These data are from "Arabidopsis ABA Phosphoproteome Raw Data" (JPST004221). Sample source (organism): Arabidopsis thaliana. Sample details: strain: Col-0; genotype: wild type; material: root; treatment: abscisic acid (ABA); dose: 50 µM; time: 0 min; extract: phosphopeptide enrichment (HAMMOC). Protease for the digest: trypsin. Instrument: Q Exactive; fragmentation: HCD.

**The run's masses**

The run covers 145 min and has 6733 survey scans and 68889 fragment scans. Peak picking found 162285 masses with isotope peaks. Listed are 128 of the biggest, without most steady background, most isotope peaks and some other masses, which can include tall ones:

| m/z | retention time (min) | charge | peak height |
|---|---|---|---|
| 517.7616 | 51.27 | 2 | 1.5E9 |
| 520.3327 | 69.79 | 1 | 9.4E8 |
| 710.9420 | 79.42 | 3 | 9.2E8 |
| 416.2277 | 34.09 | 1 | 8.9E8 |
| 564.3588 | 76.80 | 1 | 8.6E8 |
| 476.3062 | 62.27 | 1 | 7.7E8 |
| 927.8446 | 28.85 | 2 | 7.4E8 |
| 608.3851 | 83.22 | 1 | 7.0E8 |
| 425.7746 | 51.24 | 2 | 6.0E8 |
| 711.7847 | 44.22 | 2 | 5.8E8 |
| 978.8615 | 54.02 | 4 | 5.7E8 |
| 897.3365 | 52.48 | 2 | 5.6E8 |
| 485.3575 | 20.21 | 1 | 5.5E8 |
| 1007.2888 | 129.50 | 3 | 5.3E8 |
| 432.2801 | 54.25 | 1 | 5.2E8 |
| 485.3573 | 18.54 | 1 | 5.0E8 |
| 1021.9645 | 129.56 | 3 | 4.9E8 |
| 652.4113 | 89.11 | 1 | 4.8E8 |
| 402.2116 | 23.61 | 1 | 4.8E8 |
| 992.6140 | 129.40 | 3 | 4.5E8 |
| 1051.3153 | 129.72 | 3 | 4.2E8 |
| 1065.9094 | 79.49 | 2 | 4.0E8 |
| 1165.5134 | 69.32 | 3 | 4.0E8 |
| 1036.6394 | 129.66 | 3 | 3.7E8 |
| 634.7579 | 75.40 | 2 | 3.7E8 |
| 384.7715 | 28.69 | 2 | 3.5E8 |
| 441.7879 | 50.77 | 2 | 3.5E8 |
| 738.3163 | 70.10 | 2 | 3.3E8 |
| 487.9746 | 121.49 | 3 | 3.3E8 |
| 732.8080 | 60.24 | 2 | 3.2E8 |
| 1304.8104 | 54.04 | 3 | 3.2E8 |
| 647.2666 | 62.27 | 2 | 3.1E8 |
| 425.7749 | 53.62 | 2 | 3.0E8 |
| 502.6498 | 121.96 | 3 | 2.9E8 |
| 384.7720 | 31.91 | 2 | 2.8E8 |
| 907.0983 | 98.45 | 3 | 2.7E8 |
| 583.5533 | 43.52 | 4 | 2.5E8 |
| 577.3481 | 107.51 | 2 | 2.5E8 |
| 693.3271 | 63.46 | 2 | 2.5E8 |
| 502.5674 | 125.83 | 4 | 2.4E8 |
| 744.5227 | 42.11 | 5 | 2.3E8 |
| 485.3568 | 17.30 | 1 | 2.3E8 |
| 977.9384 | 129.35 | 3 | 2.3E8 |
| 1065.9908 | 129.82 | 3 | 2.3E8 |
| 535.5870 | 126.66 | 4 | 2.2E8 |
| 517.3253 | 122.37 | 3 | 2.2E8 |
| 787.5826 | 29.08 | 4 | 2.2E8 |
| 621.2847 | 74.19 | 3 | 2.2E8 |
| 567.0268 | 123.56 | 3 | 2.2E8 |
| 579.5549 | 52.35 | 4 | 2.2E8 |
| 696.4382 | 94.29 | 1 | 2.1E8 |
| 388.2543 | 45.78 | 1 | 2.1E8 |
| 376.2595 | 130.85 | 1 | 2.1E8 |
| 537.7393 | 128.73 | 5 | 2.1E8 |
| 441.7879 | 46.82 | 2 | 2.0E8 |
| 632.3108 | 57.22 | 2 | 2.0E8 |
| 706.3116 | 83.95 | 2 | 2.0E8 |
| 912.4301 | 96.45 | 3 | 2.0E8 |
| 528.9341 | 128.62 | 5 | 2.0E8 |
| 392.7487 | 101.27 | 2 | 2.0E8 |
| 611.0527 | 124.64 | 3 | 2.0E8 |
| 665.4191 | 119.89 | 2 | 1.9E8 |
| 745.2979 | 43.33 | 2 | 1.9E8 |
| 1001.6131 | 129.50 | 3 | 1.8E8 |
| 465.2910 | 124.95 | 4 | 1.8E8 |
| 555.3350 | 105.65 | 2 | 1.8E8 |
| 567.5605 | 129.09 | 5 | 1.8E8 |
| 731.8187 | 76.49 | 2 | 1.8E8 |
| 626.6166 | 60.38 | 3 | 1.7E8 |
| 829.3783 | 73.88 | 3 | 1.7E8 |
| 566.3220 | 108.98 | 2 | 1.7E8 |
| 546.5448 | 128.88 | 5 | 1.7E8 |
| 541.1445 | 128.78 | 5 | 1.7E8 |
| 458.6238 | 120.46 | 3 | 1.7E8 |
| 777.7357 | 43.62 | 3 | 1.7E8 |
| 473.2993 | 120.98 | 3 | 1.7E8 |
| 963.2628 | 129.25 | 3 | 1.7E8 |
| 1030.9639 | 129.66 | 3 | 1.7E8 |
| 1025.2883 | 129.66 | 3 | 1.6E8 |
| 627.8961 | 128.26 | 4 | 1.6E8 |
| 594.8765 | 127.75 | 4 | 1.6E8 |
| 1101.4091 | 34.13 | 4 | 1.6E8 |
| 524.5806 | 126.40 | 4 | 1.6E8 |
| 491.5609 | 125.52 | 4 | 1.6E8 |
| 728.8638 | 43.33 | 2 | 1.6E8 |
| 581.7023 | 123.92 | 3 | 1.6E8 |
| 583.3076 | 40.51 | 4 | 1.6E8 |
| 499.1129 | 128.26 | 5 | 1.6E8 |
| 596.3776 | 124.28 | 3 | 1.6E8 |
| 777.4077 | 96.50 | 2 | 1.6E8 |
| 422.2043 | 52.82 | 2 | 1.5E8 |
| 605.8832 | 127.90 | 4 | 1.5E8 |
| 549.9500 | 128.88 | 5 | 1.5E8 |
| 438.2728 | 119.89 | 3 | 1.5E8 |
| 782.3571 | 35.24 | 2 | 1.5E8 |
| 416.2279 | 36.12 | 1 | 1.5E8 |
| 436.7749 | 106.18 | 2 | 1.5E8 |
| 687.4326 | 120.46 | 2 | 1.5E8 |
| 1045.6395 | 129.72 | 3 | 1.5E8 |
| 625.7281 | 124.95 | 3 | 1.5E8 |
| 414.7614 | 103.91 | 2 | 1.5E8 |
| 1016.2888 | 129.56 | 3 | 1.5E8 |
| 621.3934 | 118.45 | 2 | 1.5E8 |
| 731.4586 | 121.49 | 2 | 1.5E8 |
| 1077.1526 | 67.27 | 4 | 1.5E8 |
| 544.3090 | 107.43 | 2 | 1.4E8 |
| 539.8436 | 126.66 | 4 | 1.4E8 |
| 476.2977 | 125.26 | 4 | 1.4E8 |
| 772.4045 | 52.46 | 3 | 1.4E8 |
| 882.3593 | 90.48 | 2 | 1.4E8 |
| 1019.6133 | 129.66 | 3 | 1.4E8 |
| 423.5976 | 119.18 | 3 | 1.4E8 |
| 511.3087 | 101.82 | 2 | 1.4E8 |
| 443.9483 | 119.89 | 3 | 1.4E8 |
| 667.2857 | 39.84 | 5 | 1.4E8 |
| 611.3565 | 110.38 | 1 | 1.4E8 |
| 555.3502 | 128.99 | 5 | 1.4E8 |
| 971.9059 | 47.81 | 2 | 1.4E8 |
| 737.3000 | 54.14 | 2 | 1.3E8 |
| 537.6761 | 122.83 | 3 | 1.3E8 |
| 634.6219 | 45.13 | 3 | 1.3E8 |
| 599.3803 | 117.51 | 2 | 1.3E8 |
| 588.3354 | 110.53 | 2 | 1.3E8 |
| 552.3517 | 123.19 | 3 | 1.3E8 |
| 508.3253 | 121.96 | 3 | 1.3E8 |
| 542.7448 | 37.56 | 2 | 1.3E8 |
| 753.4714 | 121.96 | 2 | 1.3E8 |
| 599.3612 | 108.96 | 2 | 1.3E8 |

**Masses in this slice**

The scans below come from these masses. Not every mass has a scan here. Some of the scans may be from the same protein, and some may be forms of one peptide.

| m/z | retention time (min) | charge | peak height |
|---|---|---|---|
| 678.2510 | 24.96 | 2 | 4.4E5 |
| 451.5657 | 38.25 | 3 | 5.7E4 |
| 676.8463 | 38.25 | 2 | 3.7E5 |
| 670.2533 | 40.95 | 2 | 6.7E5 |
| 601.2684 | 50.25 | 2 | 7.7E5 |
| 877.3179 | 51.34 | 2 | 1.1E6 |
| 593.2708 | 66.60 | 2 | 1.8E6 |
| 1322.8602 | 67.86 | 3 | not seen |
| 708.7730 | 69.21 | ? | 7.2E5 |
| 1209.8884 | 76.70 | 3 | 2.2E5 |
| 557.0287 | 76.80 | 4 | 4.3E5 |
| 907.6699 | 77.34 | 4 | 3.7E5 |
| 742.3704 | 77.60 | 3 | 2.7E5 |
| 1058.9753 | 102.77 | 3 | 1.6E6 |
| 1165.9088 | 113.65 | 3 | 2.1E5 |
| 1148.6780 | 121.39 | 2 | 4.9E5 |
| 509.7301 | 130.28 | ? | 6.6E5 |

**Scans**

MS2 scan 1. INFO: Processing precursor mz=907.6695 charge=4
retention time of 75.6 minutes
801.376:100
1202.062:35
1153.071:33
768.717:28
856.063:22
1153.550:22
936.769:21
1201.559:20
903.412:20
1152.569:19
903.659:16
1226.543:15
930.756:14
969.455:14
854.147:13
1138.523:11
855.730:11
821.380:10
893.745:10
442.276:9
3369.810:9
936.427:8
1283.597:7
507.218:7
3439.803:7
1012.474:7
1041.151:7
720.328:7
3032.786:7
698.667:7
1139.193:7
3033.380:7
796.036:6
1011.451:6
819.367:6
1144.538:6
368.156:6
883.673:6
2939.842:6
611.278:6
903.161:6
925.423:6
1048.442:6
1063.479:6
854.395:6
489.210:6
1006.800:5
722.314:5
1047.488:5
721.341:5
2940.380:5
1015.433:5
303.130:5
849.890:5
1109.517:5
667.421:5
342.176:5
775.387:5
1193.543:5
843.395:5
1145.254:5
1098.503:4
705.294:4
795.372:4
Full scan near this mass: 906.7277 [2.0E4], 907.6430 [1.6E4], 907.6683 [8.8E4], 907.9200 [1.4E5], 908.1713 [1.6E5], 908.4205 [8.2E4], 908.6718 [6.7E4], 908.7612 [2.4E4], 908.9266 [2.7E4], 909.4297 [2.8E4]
Best candidate: SQSGFSQVQNYPPDSDNSRPPGFETAS[Phospho]PKPGIR [0.70]; or SQSGFSQVQNYPPDS[Phospho]DNSRPPGFETASPKPGIR [0.10]; or SQSGFSQVQNYPPDSDNSRPPGFET[Phospho]ASPKPGIR [0.05]; or SQSGFSQVQNYPPDSDNS[Phospho]RPPGFETASPKPGIR [0.05]
The fragments leave the site open.
Source protein: E3 ubiquitin-protein ligase HAKAI homolog (HAKAI, Q9LFC0)
What each peak is, taking the likeliest candidate:
| m/z | ion |
|---|---|
| 801.376 | y22^3 |
| 1202.062 | y22^2 M+1 |
| 1153.071 | y22-H3PO4^2 M+1 |
| 856.063 | y23^3 M+1 |
| 936.769 | y25^3 M+1 |
| 1201.559 | y22^2 |
| 903.412 | parent-NH3^4 |
| 1152.569 | y22-H3PO4^2 |
| 903.659 | parent-NH3^4 M+1 |
| 1226.543 | b11 |
| 969.455 | y26^3 |
| 855.730 | y23^3 |
| 821.380 | b8 |
| 893.745 | y24^3 |
| 442.276 | y4 |
| 936.427 | y25^3 |
| 507.218 | b5 |
| 1041.151 | y28^3 |
| 903.161 | parent-H2O^4 |
| 1063.479 | b10 |
| 489.210 | b5-H2O |
| 722.314 | b7 |
| 303.130 | b3 |
| 667.421 | y6 |
| 342.176 | internal VQN |

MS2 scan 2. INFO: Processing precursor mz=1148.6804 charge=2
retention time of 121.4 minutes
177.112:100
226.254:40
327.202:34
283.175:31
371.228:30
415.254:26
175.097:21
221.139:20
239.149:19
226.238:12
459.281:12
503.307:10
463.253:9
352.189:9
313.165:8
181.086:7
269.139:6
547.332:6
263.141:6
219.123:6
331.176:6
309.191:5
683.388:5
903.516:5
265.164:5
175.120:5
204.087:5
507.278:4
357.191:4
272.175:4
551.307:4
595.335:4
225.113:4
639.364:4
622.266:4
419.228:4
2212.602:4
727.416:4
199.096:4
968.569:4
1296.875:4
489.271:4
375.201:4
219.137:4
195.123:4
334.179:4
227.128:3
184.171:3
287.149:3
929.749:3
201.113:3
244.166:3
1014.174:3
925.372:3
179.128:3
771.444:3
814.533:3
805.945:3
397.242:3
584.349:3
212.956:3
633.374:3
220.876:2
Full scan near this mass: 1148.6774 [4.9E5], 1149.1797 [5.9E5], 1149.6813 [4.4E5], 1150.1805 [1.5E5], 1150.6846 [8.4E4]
Best candidate: no confident match

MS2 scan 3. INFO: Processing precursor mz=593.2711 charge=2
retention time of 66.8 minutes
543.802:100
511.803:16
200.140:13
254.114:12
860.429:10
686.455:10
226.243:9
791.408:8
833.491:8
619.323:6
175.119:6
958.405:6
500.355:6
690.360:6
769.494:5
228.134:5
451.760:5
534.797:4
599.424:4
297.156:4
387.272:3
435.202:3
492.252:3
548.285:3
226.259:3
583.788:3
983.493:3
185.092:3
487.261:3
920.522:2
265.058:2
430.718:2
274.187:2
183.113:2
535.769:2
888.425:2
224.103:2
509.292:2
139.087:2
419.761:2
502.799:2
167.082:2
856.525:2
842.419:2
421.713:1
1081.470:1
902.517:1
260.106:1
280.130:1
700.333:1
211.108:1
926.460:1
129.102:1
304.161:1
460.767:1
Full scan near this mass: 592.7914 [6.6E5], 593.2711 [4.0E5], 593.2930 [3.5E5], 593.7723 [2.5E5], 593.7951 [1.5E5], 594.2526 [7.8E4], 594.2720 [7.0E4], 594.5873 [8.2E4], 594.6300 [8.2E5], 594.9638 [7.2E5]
Best candidate: NLS[Phospho]TAALMER [0.99]
Source protein: Protein pleiotropic regulatory locus 1 (PRL1, Q42384) (or a close relative)
What each peak is:
| m/z | ion |
|---|---|
| 200.140 | a2 |
| 860.429 | y8-H3PO4 |
| 791.408 | y7 |
| 619.323 | y5 |
| 175.119 | y1 |
| 958.405 | y8 |
| 690.360 | y6 |
| 228.134 | b2 |
| 297.156 | b3-H3PO4 |
| 435.202 | y3 |
| 548.285 | y4 |
| 487.261 | y9-H3PO4^2 |
| 430.718 | y8-H3PO4^2 |
| 211.108 | b2-NH3 |
| 304.161 | y2 |

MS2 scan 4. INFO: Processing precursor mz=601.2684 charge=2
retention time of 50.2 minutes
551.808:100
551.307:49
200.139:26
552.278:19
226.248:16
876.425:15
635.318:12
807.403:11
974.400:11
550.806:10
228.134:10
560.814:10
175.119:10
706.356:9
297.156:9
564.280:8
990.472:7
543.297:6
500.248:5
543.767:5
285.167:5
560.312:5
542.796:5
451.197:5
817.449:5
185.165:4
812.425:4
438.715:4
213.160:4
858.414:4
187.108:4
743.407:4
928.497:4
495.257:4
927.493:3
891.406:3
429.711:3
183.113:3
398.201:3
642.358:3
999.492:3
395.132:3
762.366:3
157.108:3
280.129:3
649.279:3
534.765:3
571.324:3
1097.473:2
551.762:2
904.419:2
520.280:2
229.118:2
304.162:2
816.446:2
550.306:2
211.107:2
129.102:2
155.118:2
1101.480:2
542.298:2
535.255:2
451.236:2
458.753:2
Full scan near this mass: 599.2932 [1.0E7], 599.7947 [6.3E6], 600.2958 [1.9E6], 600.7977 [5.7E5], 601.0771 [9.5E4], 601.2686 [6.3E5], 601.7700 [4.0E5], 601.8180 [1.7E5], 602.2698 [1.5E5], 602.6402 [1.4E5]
Compared with scan 3, this peptide measures about 15.99 Da heavier. Recurring here: scan 3's b2, y1 and y2. Shifted by that mass: that scan's y3 to 451.197, y4 to 564.280, y5 to 635.318, y6 to 706.356, y7 to 807.403.
Best candidate: NLS[Phospho]TAALM[Oxidation]ER [0.99]
Source protein: Protein pleiotropic regulatory locus 1 (PRL1, Q42384) (or a close relative)
What each peak is:
| m/z | ion |
|---|---|
| 200.139 | a2 |
| 552.278 | parent-H3PO4^2 |
| 876.425 | y8-H3PO4 |
| 635.318 | y5 |
| 807.403 | y7 |
| 974.400 | y8 |
| 228.134 | b2 |
| 175.119 | y1 |
| 706.356 | y6 |
| 297.156 | b3-H3PO4 |
| 564.280 | y4 |
| 451.197 | y3 |
| 438.715 | y8-H3PO4^2 |
| 743.407 | y7-CH4SO |
| 495.257 | y9-H3PO4^2 |
| 398.201 | b4-H3PO4 |
| 642.358 | y6-CH4SO |
| 395.132 | b3 |
| 157.108 | y1-H2O |
| 304.162 | y2 |
| 211.107 | b2-NH3 |

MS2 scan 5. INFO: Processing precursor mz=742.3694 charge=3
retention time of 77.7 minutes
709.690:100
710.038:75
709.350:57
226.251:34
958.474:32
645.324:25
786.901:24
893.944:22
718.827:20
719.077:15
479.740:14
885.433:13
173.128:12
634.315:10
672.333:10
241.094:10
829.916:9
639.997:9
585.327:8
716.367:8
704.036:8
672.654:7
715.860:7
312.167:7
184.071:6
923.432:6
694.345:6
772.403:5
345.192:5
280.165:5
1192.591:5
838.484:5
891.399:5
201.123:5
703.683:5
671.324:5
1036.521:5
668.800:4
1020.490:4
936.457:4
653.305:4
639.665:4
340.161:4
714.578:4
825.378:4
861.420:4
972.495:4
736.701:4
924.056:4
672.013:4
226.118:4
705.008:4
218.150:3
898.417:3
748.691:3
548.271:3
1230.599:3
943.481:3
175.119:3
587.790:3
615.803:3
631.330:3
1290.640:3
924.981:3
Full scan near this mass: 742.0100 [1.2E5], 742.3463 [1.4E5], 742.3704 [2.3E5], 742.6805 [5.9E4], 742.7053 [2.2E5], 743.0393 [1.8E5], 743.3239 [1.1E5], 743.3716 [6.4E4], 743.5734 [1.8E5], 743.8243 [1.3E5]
Best candidate: LPS[Phospho]FKPSVPPHPTEGYHVR [0.99]
Source protein: E3 ubiquitin-protein ligase RGLG2 (RGLG2, Q9LY87)
What each peak is:
| m/z | ion |
|---|---|
| 958.474 | y8 |
| 645.324 | y11^2 |
| 786.901 | y14^2 |
| 479.740 | y8^2 |
| 634.315 | b11^2 |
| 585.327 | b11-H3PO4^2 |
| 280.165 | b3-H3PO4 |
| 1192.591 | y10 |
| 838.484 | b8-H3PO4 |
| 936.457 | b8 |
| 653.305 | b5 |
| 861.420 | y7 |
| 548.271 | y9^2 |
| 175.119 | y1 |
| 587.790 | y10-H2O^2 |
| 631.330 | y5 |

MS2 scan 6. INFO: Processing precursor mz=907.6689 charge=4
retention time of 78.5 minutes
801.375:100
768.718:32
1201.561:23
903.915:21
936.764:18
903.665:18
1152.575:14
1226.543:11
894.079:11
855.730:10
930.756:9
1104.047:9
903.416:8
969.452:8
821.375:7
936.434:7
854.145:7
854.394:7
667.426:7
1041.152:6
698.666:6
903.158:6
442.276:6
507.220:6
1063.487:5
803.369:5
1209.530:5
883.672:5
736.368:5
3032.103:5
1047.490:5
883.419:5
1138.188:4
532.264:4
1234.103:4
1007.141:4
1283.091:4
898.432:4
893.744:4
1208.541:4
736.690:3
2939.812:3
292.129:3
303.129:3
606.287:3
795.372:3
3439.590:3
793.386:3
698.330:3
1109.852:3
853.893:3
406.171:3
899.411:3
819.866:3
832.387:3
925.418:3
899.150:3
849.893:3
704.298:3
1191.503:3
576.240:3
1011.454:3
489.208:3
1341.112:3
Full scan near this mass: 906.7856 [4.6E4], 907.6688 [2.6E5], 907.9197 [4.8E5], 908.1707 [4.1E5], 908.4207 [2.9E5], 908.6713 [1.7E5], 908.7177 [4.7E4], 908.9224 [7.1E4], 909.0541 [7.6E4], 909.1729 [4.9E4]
Best candidate: SQSGFSQVQNYPPDSDNSRPPGFETAS[Phospho]PKPGIR [0.70]; or SQSGFSQVQNYPPDS[Phospho]DNSRPPGFETASPKPGIR [0.05]; or SQSGFSQVQNYPPDSDNSRPPGFET[Phospho]ASPKPGIR [0.05]; or something unlisted [0.20]
The fragments leave the site open.
Source protein: E3 ubiquitin-protein ligase HAKAI homolog (HAKAI, Q9LFC0)
What each peak is, taking the likeliest candidate:
| m/z | ion |
|---|---|
| 801.375 | y22^3 |
| 1201.561 | y22^2 |
| 903.915 | parent-NH3^4 M+2 |
| 936.764 | y25^3 M+1 |
| 903.665 | parent-NH3^4 M+1 |
| 1152.575 | y22-H3PO4^2 |
| 1226.543 | b11 |
| 894.079 | y24^3 M+1 |
| 855.730 | y23^3 |
| 1104.047 | y21-H3PO4^2 |
| 903.416 | parent-NH3^4 |
| 969.452 | y26^3 |
| 821.375 | b8 |
| 936.434 | y25^3 |
| 854.145 | y31^4 M+1 |
| 854.394 | y31^4 M+2 |
| 667.426 | y6 |
| 1041.152 | y28^3 |
| 698.666 | y19^3 M+1 |
| 903.158 | parent-H2O^4 |
| 442.276 | y4 |
| 507.220 | b5 |
| 1063.487 | b10 |
| 803.369 | b8-H2O |
| 1138.188 | y31^3 |
| 1234.103 | y23-H3PO4^2 |
| 1283.091 | y23^2 |
| 893.744 | y24^3 |
| 1208.541 | b11-H2O |
| 292.129 | internal SGF |
| 303.129 | b3 |
| 793.386 | a8 |
| 698.330 | y19^3 |
| 853.893 | y31^4 |
| 406.171 | internal QNY |
| 704.298 | b7-H2O |
| 576.240 | b6-H2O |
| 489.208 | b5-H2O |

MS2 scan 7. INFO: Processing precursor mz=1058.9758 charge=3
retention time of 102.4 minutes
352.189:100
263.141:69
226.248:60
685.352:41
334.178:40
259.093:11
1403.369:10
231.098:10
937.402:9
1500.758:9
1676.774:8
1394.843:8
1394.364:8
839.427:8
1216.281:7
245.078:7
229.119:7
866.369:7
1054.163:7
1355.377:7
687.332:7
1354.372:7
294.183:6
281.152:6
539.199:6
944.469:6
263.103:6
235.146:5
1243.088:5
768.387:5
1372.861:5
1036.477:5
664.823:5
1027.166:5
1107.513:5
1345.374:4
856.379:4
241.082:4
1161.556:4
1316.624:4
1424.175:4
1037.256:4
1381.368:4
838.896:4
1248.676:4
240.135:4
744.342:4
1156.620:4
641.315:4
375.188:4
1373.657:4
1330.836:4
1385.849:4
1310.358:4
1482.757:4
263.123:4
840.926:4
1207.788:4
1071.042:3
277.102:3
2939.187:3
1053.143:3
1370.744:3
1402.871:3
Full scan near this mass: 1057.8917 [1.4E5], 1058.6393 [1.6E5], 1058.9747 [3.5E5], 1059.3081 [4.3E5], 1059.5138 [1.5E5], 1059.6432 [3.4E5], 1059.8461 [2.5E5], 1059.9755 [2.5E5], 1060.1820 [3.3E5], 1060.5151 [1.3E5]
Best candidate: no peptide assigned

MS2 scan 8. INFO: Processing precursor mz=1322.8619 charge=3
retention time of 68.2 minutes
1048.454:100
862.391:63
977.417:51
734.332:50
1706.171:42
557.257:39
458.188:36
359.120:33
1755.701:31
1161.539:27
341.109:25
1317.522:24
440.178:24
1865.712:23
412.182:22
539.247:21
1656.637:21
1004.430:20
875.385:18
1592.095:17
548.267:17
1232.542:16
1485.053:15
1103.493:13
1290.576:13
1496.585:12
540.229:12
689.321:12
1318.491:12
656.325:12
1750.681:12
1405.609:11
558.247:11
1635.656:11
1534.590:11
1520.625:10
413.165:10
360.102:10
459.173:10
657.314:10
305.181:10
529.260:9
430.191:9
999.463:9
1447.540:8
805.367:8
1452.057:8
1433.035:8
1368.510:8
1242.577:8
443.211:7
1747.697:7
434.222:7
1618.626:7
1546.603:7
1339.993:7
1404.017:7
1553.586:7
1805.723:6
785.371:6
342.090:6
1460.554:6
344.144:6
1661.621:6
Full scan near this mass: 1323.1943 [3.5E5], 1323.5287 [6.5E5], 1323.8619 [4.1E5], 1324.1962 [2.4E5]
Best candidate: EDDVVVEDVKDGEEEDDDEDDEDVEVEGEGGNENAK [0.90]
Source protein: Nascent polypeptide-associated complex subunit alpha-like protein 5 (At1g33040, Q8LGC6)
What each peak is:
| m/z | ion |
|---|---|
| 1004.430 | y10 |
| 875.385 | y9 |
| 1232.542 | y12 |
| 1103.493 | y11 |
| 540.229 | b5-H2O |
| 689.321 | y7 |
| 1318.491 | b23^2 |
| 558.247 | b5 |
| 360.102 | b3 |
| 459.173 | b4 |
| 657.314 | b6 |
| 1546.603 | b27^2 |
| 1805.723 | y17 |
| 342.090 | b3-H2O |

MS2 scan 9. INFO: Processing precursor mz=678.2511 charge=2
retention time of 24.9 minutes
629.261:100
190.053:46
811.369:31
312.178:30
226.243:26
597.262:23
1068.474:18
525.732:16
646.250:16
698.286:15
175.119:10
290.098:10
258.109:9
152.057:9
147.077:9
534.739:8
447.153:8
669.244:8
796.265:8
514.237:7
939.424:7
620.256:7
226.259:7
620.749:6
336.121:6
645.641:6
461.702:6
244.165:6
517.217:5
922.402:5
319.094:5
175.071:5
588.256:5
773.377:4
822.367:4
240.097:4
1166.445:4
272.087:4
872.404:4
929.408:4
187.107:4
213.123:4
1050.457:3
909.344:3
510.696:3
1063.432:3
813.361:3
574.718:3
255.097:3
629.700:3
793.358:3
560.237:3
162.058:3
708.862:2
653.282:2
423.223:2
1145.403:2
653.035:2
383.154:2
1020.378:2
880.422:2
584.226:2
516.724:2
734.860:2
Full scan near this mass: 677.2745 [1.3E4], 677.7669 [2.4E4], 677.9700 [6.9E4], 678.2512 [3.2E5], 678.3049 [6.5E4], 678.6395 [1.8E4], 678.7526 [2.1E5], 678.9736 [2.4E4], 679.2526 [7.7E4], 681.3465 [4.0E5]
Best candidate: [Acetyl]-M[Oxidation]EQLS[Phospho]DSDHR [0.98]
Source protein: Biogenesis of lysosome-related organelles complex 1 subunit 7 (YUP8H12R.31, O64544)
What each peak is:
| m/z | ion |
|---|---|
| 629.261 | y5 |
| 190.053 | b1 |
| 811.369 | y7-H3PO4 |
| 312.178 | y2 |
| 1068.474 | y9-H3PO4 |
| 646.250 | parent-CH4SO^2 |
| 698.286 | y6-H3PO4 |
| 175.119 | y1 |
| 258.109 | internal EQ |
| 534.739 | y9-H3PO4^2 |
| 447.153 | b3 |
| 669.244 | parent-H2O^2 |
| 796.265 | y6 |
| 514.237 | y4 |
| 939.424 | y8-H3PO4 |
| 319.094 | b2 |
| 240.097 | internal EQ-H2O |
| 1166.445 | y9 |
| 909.344 | y7 |
| 510.696 | y8-NH3^2 |
| 574.718 | y9-H2O^2 |
| 255.097 | b2-CH4SO |
| 560.237 | b4 |
| 162.058 | a1 |
| 383.154 | b3-CH4SO |
| 1020.378 | y8-NH3 |

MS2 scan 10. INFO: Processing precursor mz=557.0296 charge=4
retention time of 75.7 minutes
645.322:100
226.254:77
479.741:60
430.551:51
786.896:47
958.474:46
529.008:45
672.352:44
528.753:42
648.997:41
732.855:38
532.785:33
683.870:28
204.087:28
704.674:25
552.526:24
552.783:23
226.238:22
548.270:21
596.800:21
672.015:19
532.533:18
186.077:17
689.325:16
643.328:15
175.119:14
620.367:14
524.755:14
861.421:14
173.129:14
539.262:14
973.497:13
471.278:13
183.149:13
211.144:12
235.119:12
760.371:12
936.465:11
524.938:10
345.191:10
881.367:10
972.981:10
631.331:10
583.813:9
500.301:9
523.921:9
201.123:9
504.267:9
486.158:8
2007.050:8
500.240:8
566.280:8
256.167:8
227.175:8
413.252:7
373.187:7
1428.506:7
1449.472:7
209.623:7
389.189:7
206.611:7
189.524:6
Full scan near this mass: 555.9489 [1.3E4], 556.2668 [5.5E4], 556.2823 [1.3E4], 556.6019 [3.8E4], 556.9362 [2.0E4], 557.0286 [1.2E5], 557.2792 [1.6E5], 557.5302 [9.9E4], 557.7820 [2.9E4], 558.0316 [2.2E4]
The same neutral mass as scan 5, at another charge, but 2 min earlier. Shared peaks include that scan's y1, y5, y7, y8, y8^2, y9^2, y11^2 and y14^2.
Best candidate: LPS[Phospho]FKPSVPPHPTEGYHVR [0.95]; or LPSFKPS[Phospho]VPPHPTEGYHVR [0.05]
The fragments leave the site open.
Source protein: E3 ubiquitin-protein ligase RGLG2 (RGLG2, Q9LY87)
What each peak is, taking the likeliest candidate:
| m/z | ion |
|---|---|
| 645.322 | y11^2 |
| 479.741 | y8^2 |
| 430.551 | y11^3 |
| 786.896 | y14^2 |
| 958.474 | y8 |
| 532.785 | parent-H3PO4^4 M+1 |
| 704.674 | y18^3 |
| 552.526 | parent-H2O^4 |
| 548.270 | y9^2 |
| 596.800 | y10^2 |
| 532.533 | parent-H3PO4^4 |
| 175.119 | y1 |
| 861.421 | y7 |
| 539.262 | y9-H2O^2 |
| 183.149 | a2 |
| 211.144 | b2 |
| 235.119 | internal PH |
| 760.371 | y6 |
| 936.465 | b8 |
| 524.938 | y14^3 |
| 631.331 | y5 |

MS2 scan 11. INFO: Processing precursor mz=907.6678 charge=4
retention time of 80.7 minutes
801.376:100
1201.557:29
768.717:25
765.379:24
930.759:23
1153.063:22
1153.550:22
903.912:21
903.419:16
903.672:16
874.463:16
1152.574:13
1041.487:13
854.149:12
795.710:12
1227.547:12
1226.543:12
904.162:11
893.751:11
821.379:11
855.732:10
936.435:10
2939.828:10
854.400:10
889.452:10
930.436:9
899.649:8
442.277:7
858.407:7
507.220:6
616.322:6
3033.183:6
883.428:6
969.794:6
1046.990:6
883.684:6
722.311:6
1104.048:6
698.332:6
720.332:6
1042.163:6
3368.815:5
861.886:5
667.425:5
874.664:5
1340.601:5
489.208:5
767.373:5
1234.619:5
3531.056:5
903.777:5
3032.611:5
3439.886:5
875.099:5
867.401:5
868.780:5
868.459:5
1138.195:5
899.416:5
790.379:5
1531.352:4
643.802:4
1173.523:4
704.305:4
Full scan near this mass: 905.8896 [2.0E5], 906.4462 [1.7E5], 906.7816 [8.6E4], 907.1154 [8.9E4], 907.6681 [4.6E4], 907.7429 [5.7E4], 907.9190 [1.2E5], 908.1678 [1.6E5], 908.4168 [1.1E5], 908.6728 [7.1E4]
Best candidate: SQSGFSQVQNYPPDSDNSRPPGFETAS[Phospho]PKPGIR [0.80]; or SQSGFSQVQNYPPDSDNSRPPGFET[Phospho]ASPKPGIR [0.05]
The fragments leave the site open.
Source protein: E3 ubiquitin-protein ligase HAKAI homolog (HAKAI, Q9LFC0)
What each peak is, taking the likeliest candidate:
| m/z | ion |
|---|---|
| 801.376 | y22^3 |
| 1201.557 | y22^2 |
| 903.419 | parent-NH3^4 |
| 903.672 | parent-NH3^4 M+1 |
| 1152.574 | y22-H3PO4^2 |
| 1227.547 | b11 M+1 |
| 1226.543 | b11 |
| 893.751 | y24^3 |
| 821.379 | b8 |
| 855.732 | y23^3 |
| 936.435 | y25^3 |
| 442.277 | y4 |
| 507.220 | b5 |
| 1046.990 | y19^2 |
| 722.311 | b7 |
| 1104.048 | y21-H3PO4^2 |
| 698.332 | y19^3 |
| 667.425 | y6 |
| 489.208 | b5-H2O |
| 767.373 | y14^2 |
| 1138.195 | y31^3 |
| 1173.523 | b22^2 |
| 704.305 | b7-H2O |

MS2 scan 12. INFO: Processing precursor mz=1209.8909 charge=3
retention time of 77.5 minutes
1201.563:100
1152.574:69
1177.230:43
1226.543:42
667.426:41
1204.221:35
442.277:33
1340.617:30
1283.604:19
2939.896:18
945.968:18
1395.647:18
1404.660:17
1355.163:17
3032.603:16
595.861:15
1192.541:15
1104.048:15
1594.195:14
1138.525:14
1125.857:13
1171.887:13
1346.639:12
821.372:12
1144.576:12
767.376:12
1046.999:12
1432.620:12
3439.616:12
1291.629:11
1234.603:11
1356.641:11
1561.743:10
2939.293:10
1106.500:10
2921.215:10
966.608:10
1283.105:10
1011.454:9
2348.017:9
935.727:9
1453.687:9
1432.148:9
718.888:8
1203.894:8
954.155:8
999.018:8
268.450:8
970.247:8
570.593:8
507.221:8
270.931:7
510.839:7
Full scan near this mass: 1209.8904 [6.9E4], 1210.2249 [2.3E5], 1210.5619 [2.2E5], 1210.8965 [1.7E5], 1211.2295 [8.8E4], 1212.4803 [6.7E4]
Best candidate: SQSGFSQVQNYPPDSDNSRPPGFETAS[Phospho]PKPGIR [0.80]; or SQSGFSQVQNYPPDSDNSRPPGFET[Phospho]ASPKPGIR [0.05]
The fragments leave the site open.
Source protein: E3 ubiquitin-protein ligase HAKAI homolog (HAKAI, Q9LFC0)
What each peak is, taking the likeliest candidate:
| m/z | ion |
|---|---|
| 1201.563 | y22^2 |
| 1152.574 | y22-H3PO4^2 |
| 1177.230 | parent-H3PO4^3 |
| 1226.543 | b11 |
| 667.426 | y6 |
| 1204.221 | parent-NH3^3 |
| 442.277 | y4 |
| 1283.604 | y23^2 M+1 |
| 945.968 | y17^2 |
| 1395.647 | y25-NH3^2 |
| 1355.163 | y25-H3PO4^2 |
| 1192.541 | y22-H2O^2 |
| 1104.048 | y21-H3PO4^2 |
| 821.372 | b8 |
| 767.376 | y14^2 |
| 1046.999 | y19^2 |
| 1283.105 | y23^2 |
| 1453.687 | y26^2 |
| 1432.148 | b27-H3PO4^2 |
| 1203.894 | parent-H2O^3 |
| 507.221 | b5 |

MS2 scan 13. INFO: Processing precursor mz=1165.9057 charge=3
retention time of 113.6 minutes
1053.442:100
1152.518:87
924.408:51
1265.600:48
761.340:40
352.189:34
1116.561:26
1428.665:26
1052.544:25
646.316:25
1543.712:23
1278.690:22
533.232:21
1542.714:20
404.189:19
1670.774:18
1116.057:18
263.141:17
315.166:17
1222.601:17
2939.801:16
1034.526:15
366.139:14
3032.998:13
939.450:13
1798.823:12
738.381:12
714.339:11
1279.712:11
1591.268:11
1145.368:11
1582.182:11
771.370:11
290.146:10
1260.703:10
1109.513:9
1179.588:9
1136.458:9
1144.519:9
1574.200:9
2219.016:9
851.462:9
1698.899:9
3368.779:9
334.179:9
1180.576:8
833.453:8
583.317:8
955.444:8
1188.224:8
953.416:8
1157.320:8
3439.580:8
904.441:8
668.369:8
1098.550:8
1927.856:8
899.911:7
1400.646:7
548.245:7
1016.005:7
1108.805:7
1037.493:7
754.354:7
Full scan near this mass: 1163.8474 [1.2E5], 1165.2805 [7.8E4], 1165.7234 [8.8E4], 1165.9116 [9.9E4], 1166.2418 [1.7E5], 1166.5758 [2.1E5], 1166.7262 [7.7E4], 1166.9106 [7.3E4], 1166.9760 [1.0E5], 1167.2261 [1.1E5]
Best candidate: TVNPSGGTGPAIILGSFQQQNYLVEYDLENDR [0.99]
Source protein: hypothetical protein (AT9943_LOCUS13433, A0A7G2ET83)
What each peak is:
| m/z | ion |
|---|---|
| 1053.442 | y8 |
| 1152.518 | y9 |
| 924.408 | y7 |
| 1265.600 | y10 |
| 761.340 | y6 |
| 1428.665 | y11 |
| 1052.544 | b12 |
| 646.316 | y5 |
| 1543.712 | y12 M+1 |
| 1278.690 | b14 |
| 533.232 | y4 |
| 1542.714 | y12 |
| 404.189 | y3 |
| 1670.774 | y13 |
| 315.166 | b3 |
| 1222.601 | y20^2 |
| 1034.526 | b12-H2O |
| 939.450 | b11 |
| 1798.823 | y14 |
| 714.339 | b8 |
| 1591.268 | y29^2 |
| 771.370 | b9 |
| 290.146 | y2 |
| 1260.703 | b14-H2O |
| 1109.513 | y18^2 |
| 955.444 | y15-NH3^2 |
| 899.911 | y14^2 |
| 1037.493 | y16^2 |

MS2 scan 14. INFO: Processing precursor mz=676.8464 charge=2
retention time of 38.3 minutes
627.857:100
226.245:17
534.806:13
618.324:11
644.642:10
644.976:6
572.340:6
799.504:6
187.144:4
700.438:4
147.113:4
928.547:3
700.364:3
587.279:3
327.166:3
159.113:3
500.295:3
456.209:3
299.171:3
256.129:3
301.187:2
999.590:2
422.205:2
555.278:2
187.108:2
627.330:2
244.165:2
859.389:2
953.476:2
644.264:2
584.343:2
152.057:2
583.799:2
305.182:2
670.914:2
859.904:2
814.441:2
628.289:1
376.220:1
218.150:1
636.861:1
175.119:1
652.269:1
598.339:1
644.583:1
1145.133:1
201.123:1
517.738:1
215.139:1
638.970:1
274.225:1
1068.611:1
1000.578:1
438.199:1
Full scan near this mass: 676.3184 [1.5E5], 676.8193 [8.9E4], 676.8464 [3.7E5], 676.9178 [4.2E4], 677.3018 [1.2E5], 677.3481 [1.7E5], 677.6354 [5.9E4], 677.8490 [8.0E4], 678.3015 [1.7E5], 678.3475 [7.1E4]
Best candidate: SVS[Phospho]AEVKPVASAK [0.99]
Source protein: T12C22.11 protein (T12C22.11, Q9LPE7)
What each peak is:
| m/z | ion |
|---|---|
| 627.857 | parent-H3PO4^2 |
| 534.806 | y11-H3PO4^2 |
| 572.340 | y6 |
| 799.504 | y8 |
| 700.438 | y7 |
| 147.113 | y1 |
| 928.547 | y9 |
| 327.166 | b4-H3PO4 |
| 159.113 | a2 |
| 500.295 | y10^2 |
| 456.209 | b5-H3PO4 |
| 256.129 | b3-H3PO4 |
| 999.590 | y10 |
| 555.278 | b6-H3PO4 |
| 187.108 | b2 |
| 584.343 | y12-H3PO4^2 |
| 583.799 | y11^2 |
| 305.182 | y3 |
| 376.220 | y4 |
| 218.150 | y2 |
| 201.123 | y2-NH3 |
| 1068.611 | y11-H3PO4 |

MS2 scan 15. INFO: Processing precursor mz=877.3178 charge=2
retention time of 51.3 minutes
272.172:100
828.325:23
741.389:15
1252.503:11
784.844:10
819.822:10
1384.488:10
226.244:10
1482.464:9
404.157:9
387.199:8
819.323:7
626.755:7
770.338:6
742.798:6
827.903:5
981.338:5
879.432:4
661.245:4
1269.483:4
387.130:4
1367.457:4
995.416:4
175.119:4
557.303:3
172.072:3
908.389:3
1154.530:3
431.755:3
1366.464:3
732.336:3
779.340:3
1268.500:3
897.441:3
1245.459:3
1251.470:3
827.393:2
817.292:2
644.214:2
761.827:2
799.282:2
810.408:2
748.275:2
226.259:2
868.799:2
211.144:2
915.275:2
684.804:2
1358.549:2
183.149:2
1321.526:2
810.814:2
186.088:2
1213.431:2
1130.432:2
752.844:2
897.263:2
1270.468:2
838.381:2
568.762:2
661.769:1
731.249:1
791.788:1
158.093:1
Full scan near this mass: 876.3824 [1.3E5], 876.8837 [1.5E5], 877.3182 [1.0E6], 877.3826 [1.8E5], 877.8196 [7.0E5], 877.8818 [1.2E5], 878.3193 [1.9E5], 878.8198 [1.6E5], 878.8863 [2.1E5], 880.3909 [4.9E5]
Best candidate: GNYS[Phospho]PC[Carbamidomethyl]SS[Phospho]PSGIDPR [0.99]
Source protein: Zinc finger CCCH domain-containing protein 55 (At5g12440, Q94CJ8)
What each peak is:
| m/z | ion |
|---|---|
| 272.172 | y2 |
| 828.325 | parent-H3PO4^2 |
| 741.389 | y7 |
| 1252.503 | y11 |
| 1384.488 | b13-H3PO4 |
| 1482.464 | b13 |
| 404.157 | b4-H3PO4 |
| 387.199 | y3 |
| 626.755 | y11^2 |
| 742.798 | y13-H3PO4^2 |
| 661.245 | b6-H3PO4 |
| 995.416 | y9 |
| 175.119 | y1 |
| 557.303 | y5 |
| 172.072 | b2 |
| 908.389 | y8 |
| 1154.530 | y11-H3PO4 |
| 897.441 | y9-H3PO4 |
| 810.408 | y8-H3PO4 |
| 748.275 | b7-H3PO4 |
| 868.799 | parent-NH3^2 |
| 915.275 | b8-H3PO4 |
| 1321.526 | y12-H3PO4 |
| 791.788 | y13^2 |
| 158.093 | y1-NH3 |

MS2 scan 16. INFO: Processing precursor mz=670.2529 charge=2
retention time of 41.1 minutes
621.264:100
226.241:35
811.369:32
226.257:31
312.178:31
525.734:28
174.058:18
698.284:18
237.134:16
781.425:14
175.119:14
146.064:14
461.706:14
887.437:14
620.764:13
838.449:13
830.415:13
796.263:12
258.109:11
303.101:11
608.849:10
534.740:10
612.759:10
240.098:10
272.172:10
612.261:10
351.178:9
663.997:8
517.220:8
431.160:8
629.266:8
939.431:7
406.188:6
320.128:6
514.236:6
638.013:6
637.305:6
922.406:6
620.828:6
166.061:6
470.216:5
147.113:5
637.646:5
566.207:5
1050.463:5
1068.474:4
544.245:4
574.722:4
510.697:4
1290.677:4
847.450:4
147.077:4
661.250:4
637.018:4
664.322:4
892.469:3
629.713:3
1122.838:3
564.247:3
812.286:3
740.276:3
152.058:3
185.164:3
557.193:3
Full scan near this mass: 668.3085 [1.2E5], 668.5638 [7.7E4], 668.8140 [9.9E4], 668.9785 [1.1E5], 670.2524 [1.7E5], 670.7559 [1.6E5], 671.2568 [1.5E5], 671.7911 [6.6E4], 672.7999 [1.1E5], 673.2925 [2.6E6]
Relative to scan 9, this peptide measures about 16.00 Da lighter. The peaks in common include scan 9's y1, y2, y4, y5 and y6. Shifted by that mass: scan 9's b1 to 174.058, b2 to 303.101, b3 to 431.160, b4 to 544.245.
Best candidate: [Acetyl]-MEQLS[Phospho]DSDHR [0.99]
Source protein: Biogenesis of lysosome-related organelles complex 1 subunit 7 (YUP8H12R.31, O64544)
What each peak is:
| m/z | ion |
|---|---|
| 621.264 | parent-H3PO4^2 |
| 811.369 | y7-H3PO4 |
| 312.178 | y2 |
| 174.058 | b1 |
| 698.284 | y6-H3PO4 |
| 175.119 | y1 |
| 146.064 | a1 |
| 796.263 | y6 |
| 258.109 | internal EQ |
| 303.101 | b2 |
| 534.740 | y9-H3PO4^2 |
| 240.098 | internal EQ-H2O |
| 431.160 | b3 |
| 629.266 | y5 |
| 939.431 | y8-H3PO4 |
| 406.188 | y7-H3PO4^2 |
| 514.236 | y4 |
| 470.216 | y8-H3PO4^2 |
| 1068.474 | y9-H3PO4 |
| 544.245 | b4 |
| 574.722 | y9-H2O^2 |
| 510.697 | y8-NH3^2 |
| 661.250 | parent-H2O^2 |

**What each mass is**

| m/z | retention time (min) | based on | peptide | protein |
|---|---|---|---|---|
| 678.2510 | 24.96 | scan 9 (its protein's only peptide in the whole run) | [Acetyl]-M[Oxidation]EQLS[Phospho]DSDHR | YUP8H12R.31 (rests on one peptide) |
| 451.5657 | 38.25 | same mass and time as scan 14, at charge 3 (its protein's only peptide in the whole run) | SVS[Phospho]AEVKPVASAK | T12C22.11 (rests on one peptide) |
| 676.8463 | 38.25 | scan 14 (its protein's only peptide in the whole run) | SVS[Phospho]AEVKPVASAK | T12C22.11 (rests on one peptide) |
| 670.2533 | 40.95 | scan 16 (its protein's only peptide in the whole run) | [Acetyl]-MEQLS[Phospho]DSDHR | YUP8H12R.31 (rests on one peptide) |
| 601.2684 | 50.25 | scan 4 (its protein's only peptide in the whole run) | NLS[Phospho]TAALM[Oxidation]ER | PRL1 (or a close relative) (rests on one peptide) |
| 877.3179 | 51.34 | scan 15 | GNYS[Phospho]PC[Carbamidomethyl]SS[Phospho]PSGIDPR | At5g12440 |
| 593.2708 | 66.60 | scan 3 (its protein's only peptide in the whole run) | NLS[Phospho]TAALMER | PRL1 (or a close relative) (rests on one peptide) |
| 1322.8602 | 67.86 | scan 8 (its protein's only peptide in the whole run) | EDDVVVEDVKDGEEEDDDEDDEDVEVEGEGGNENAK | At1g33040 (rests on one peptide) |
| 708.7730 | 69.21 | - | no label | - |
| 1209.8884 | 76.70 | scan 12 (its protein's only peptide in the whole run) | SQSGFSQVQNYPPDSDNSRPPGFETAS[Phospho]PKPGIR (site uncertain) | HAKAI (rests on one peptide) |
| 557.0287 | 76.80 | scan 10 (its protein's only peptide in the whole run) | LPS[Phospho]FKPSVPPHPTEGYHVR (site uncertain) | RGLG2 (rests on one peptide) |
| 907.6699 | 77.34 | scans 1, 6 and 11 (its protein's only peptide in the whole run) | SQSGFSQVQNYPPDSDNSRPPGFETAS[Phospho]PKPGIR (site uncertain) | HAKAI (rests on one peptide) |
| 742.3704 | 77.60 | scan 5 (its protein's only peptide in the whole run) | LPS[Phospho]FKPSVPPHPTEGYHVR | RGLG2 (rests on one peptide) |
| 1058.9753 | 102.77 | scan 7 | no label | - |
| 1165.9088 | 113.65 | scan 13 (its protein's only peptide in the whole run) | TVNPSGGTGPAIILGSFQQQNYLVEYDLENDR | hypothetical protein (A0A7G2ET83) (rests on one peptide) |
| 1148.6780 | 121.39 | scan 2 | no label | - |
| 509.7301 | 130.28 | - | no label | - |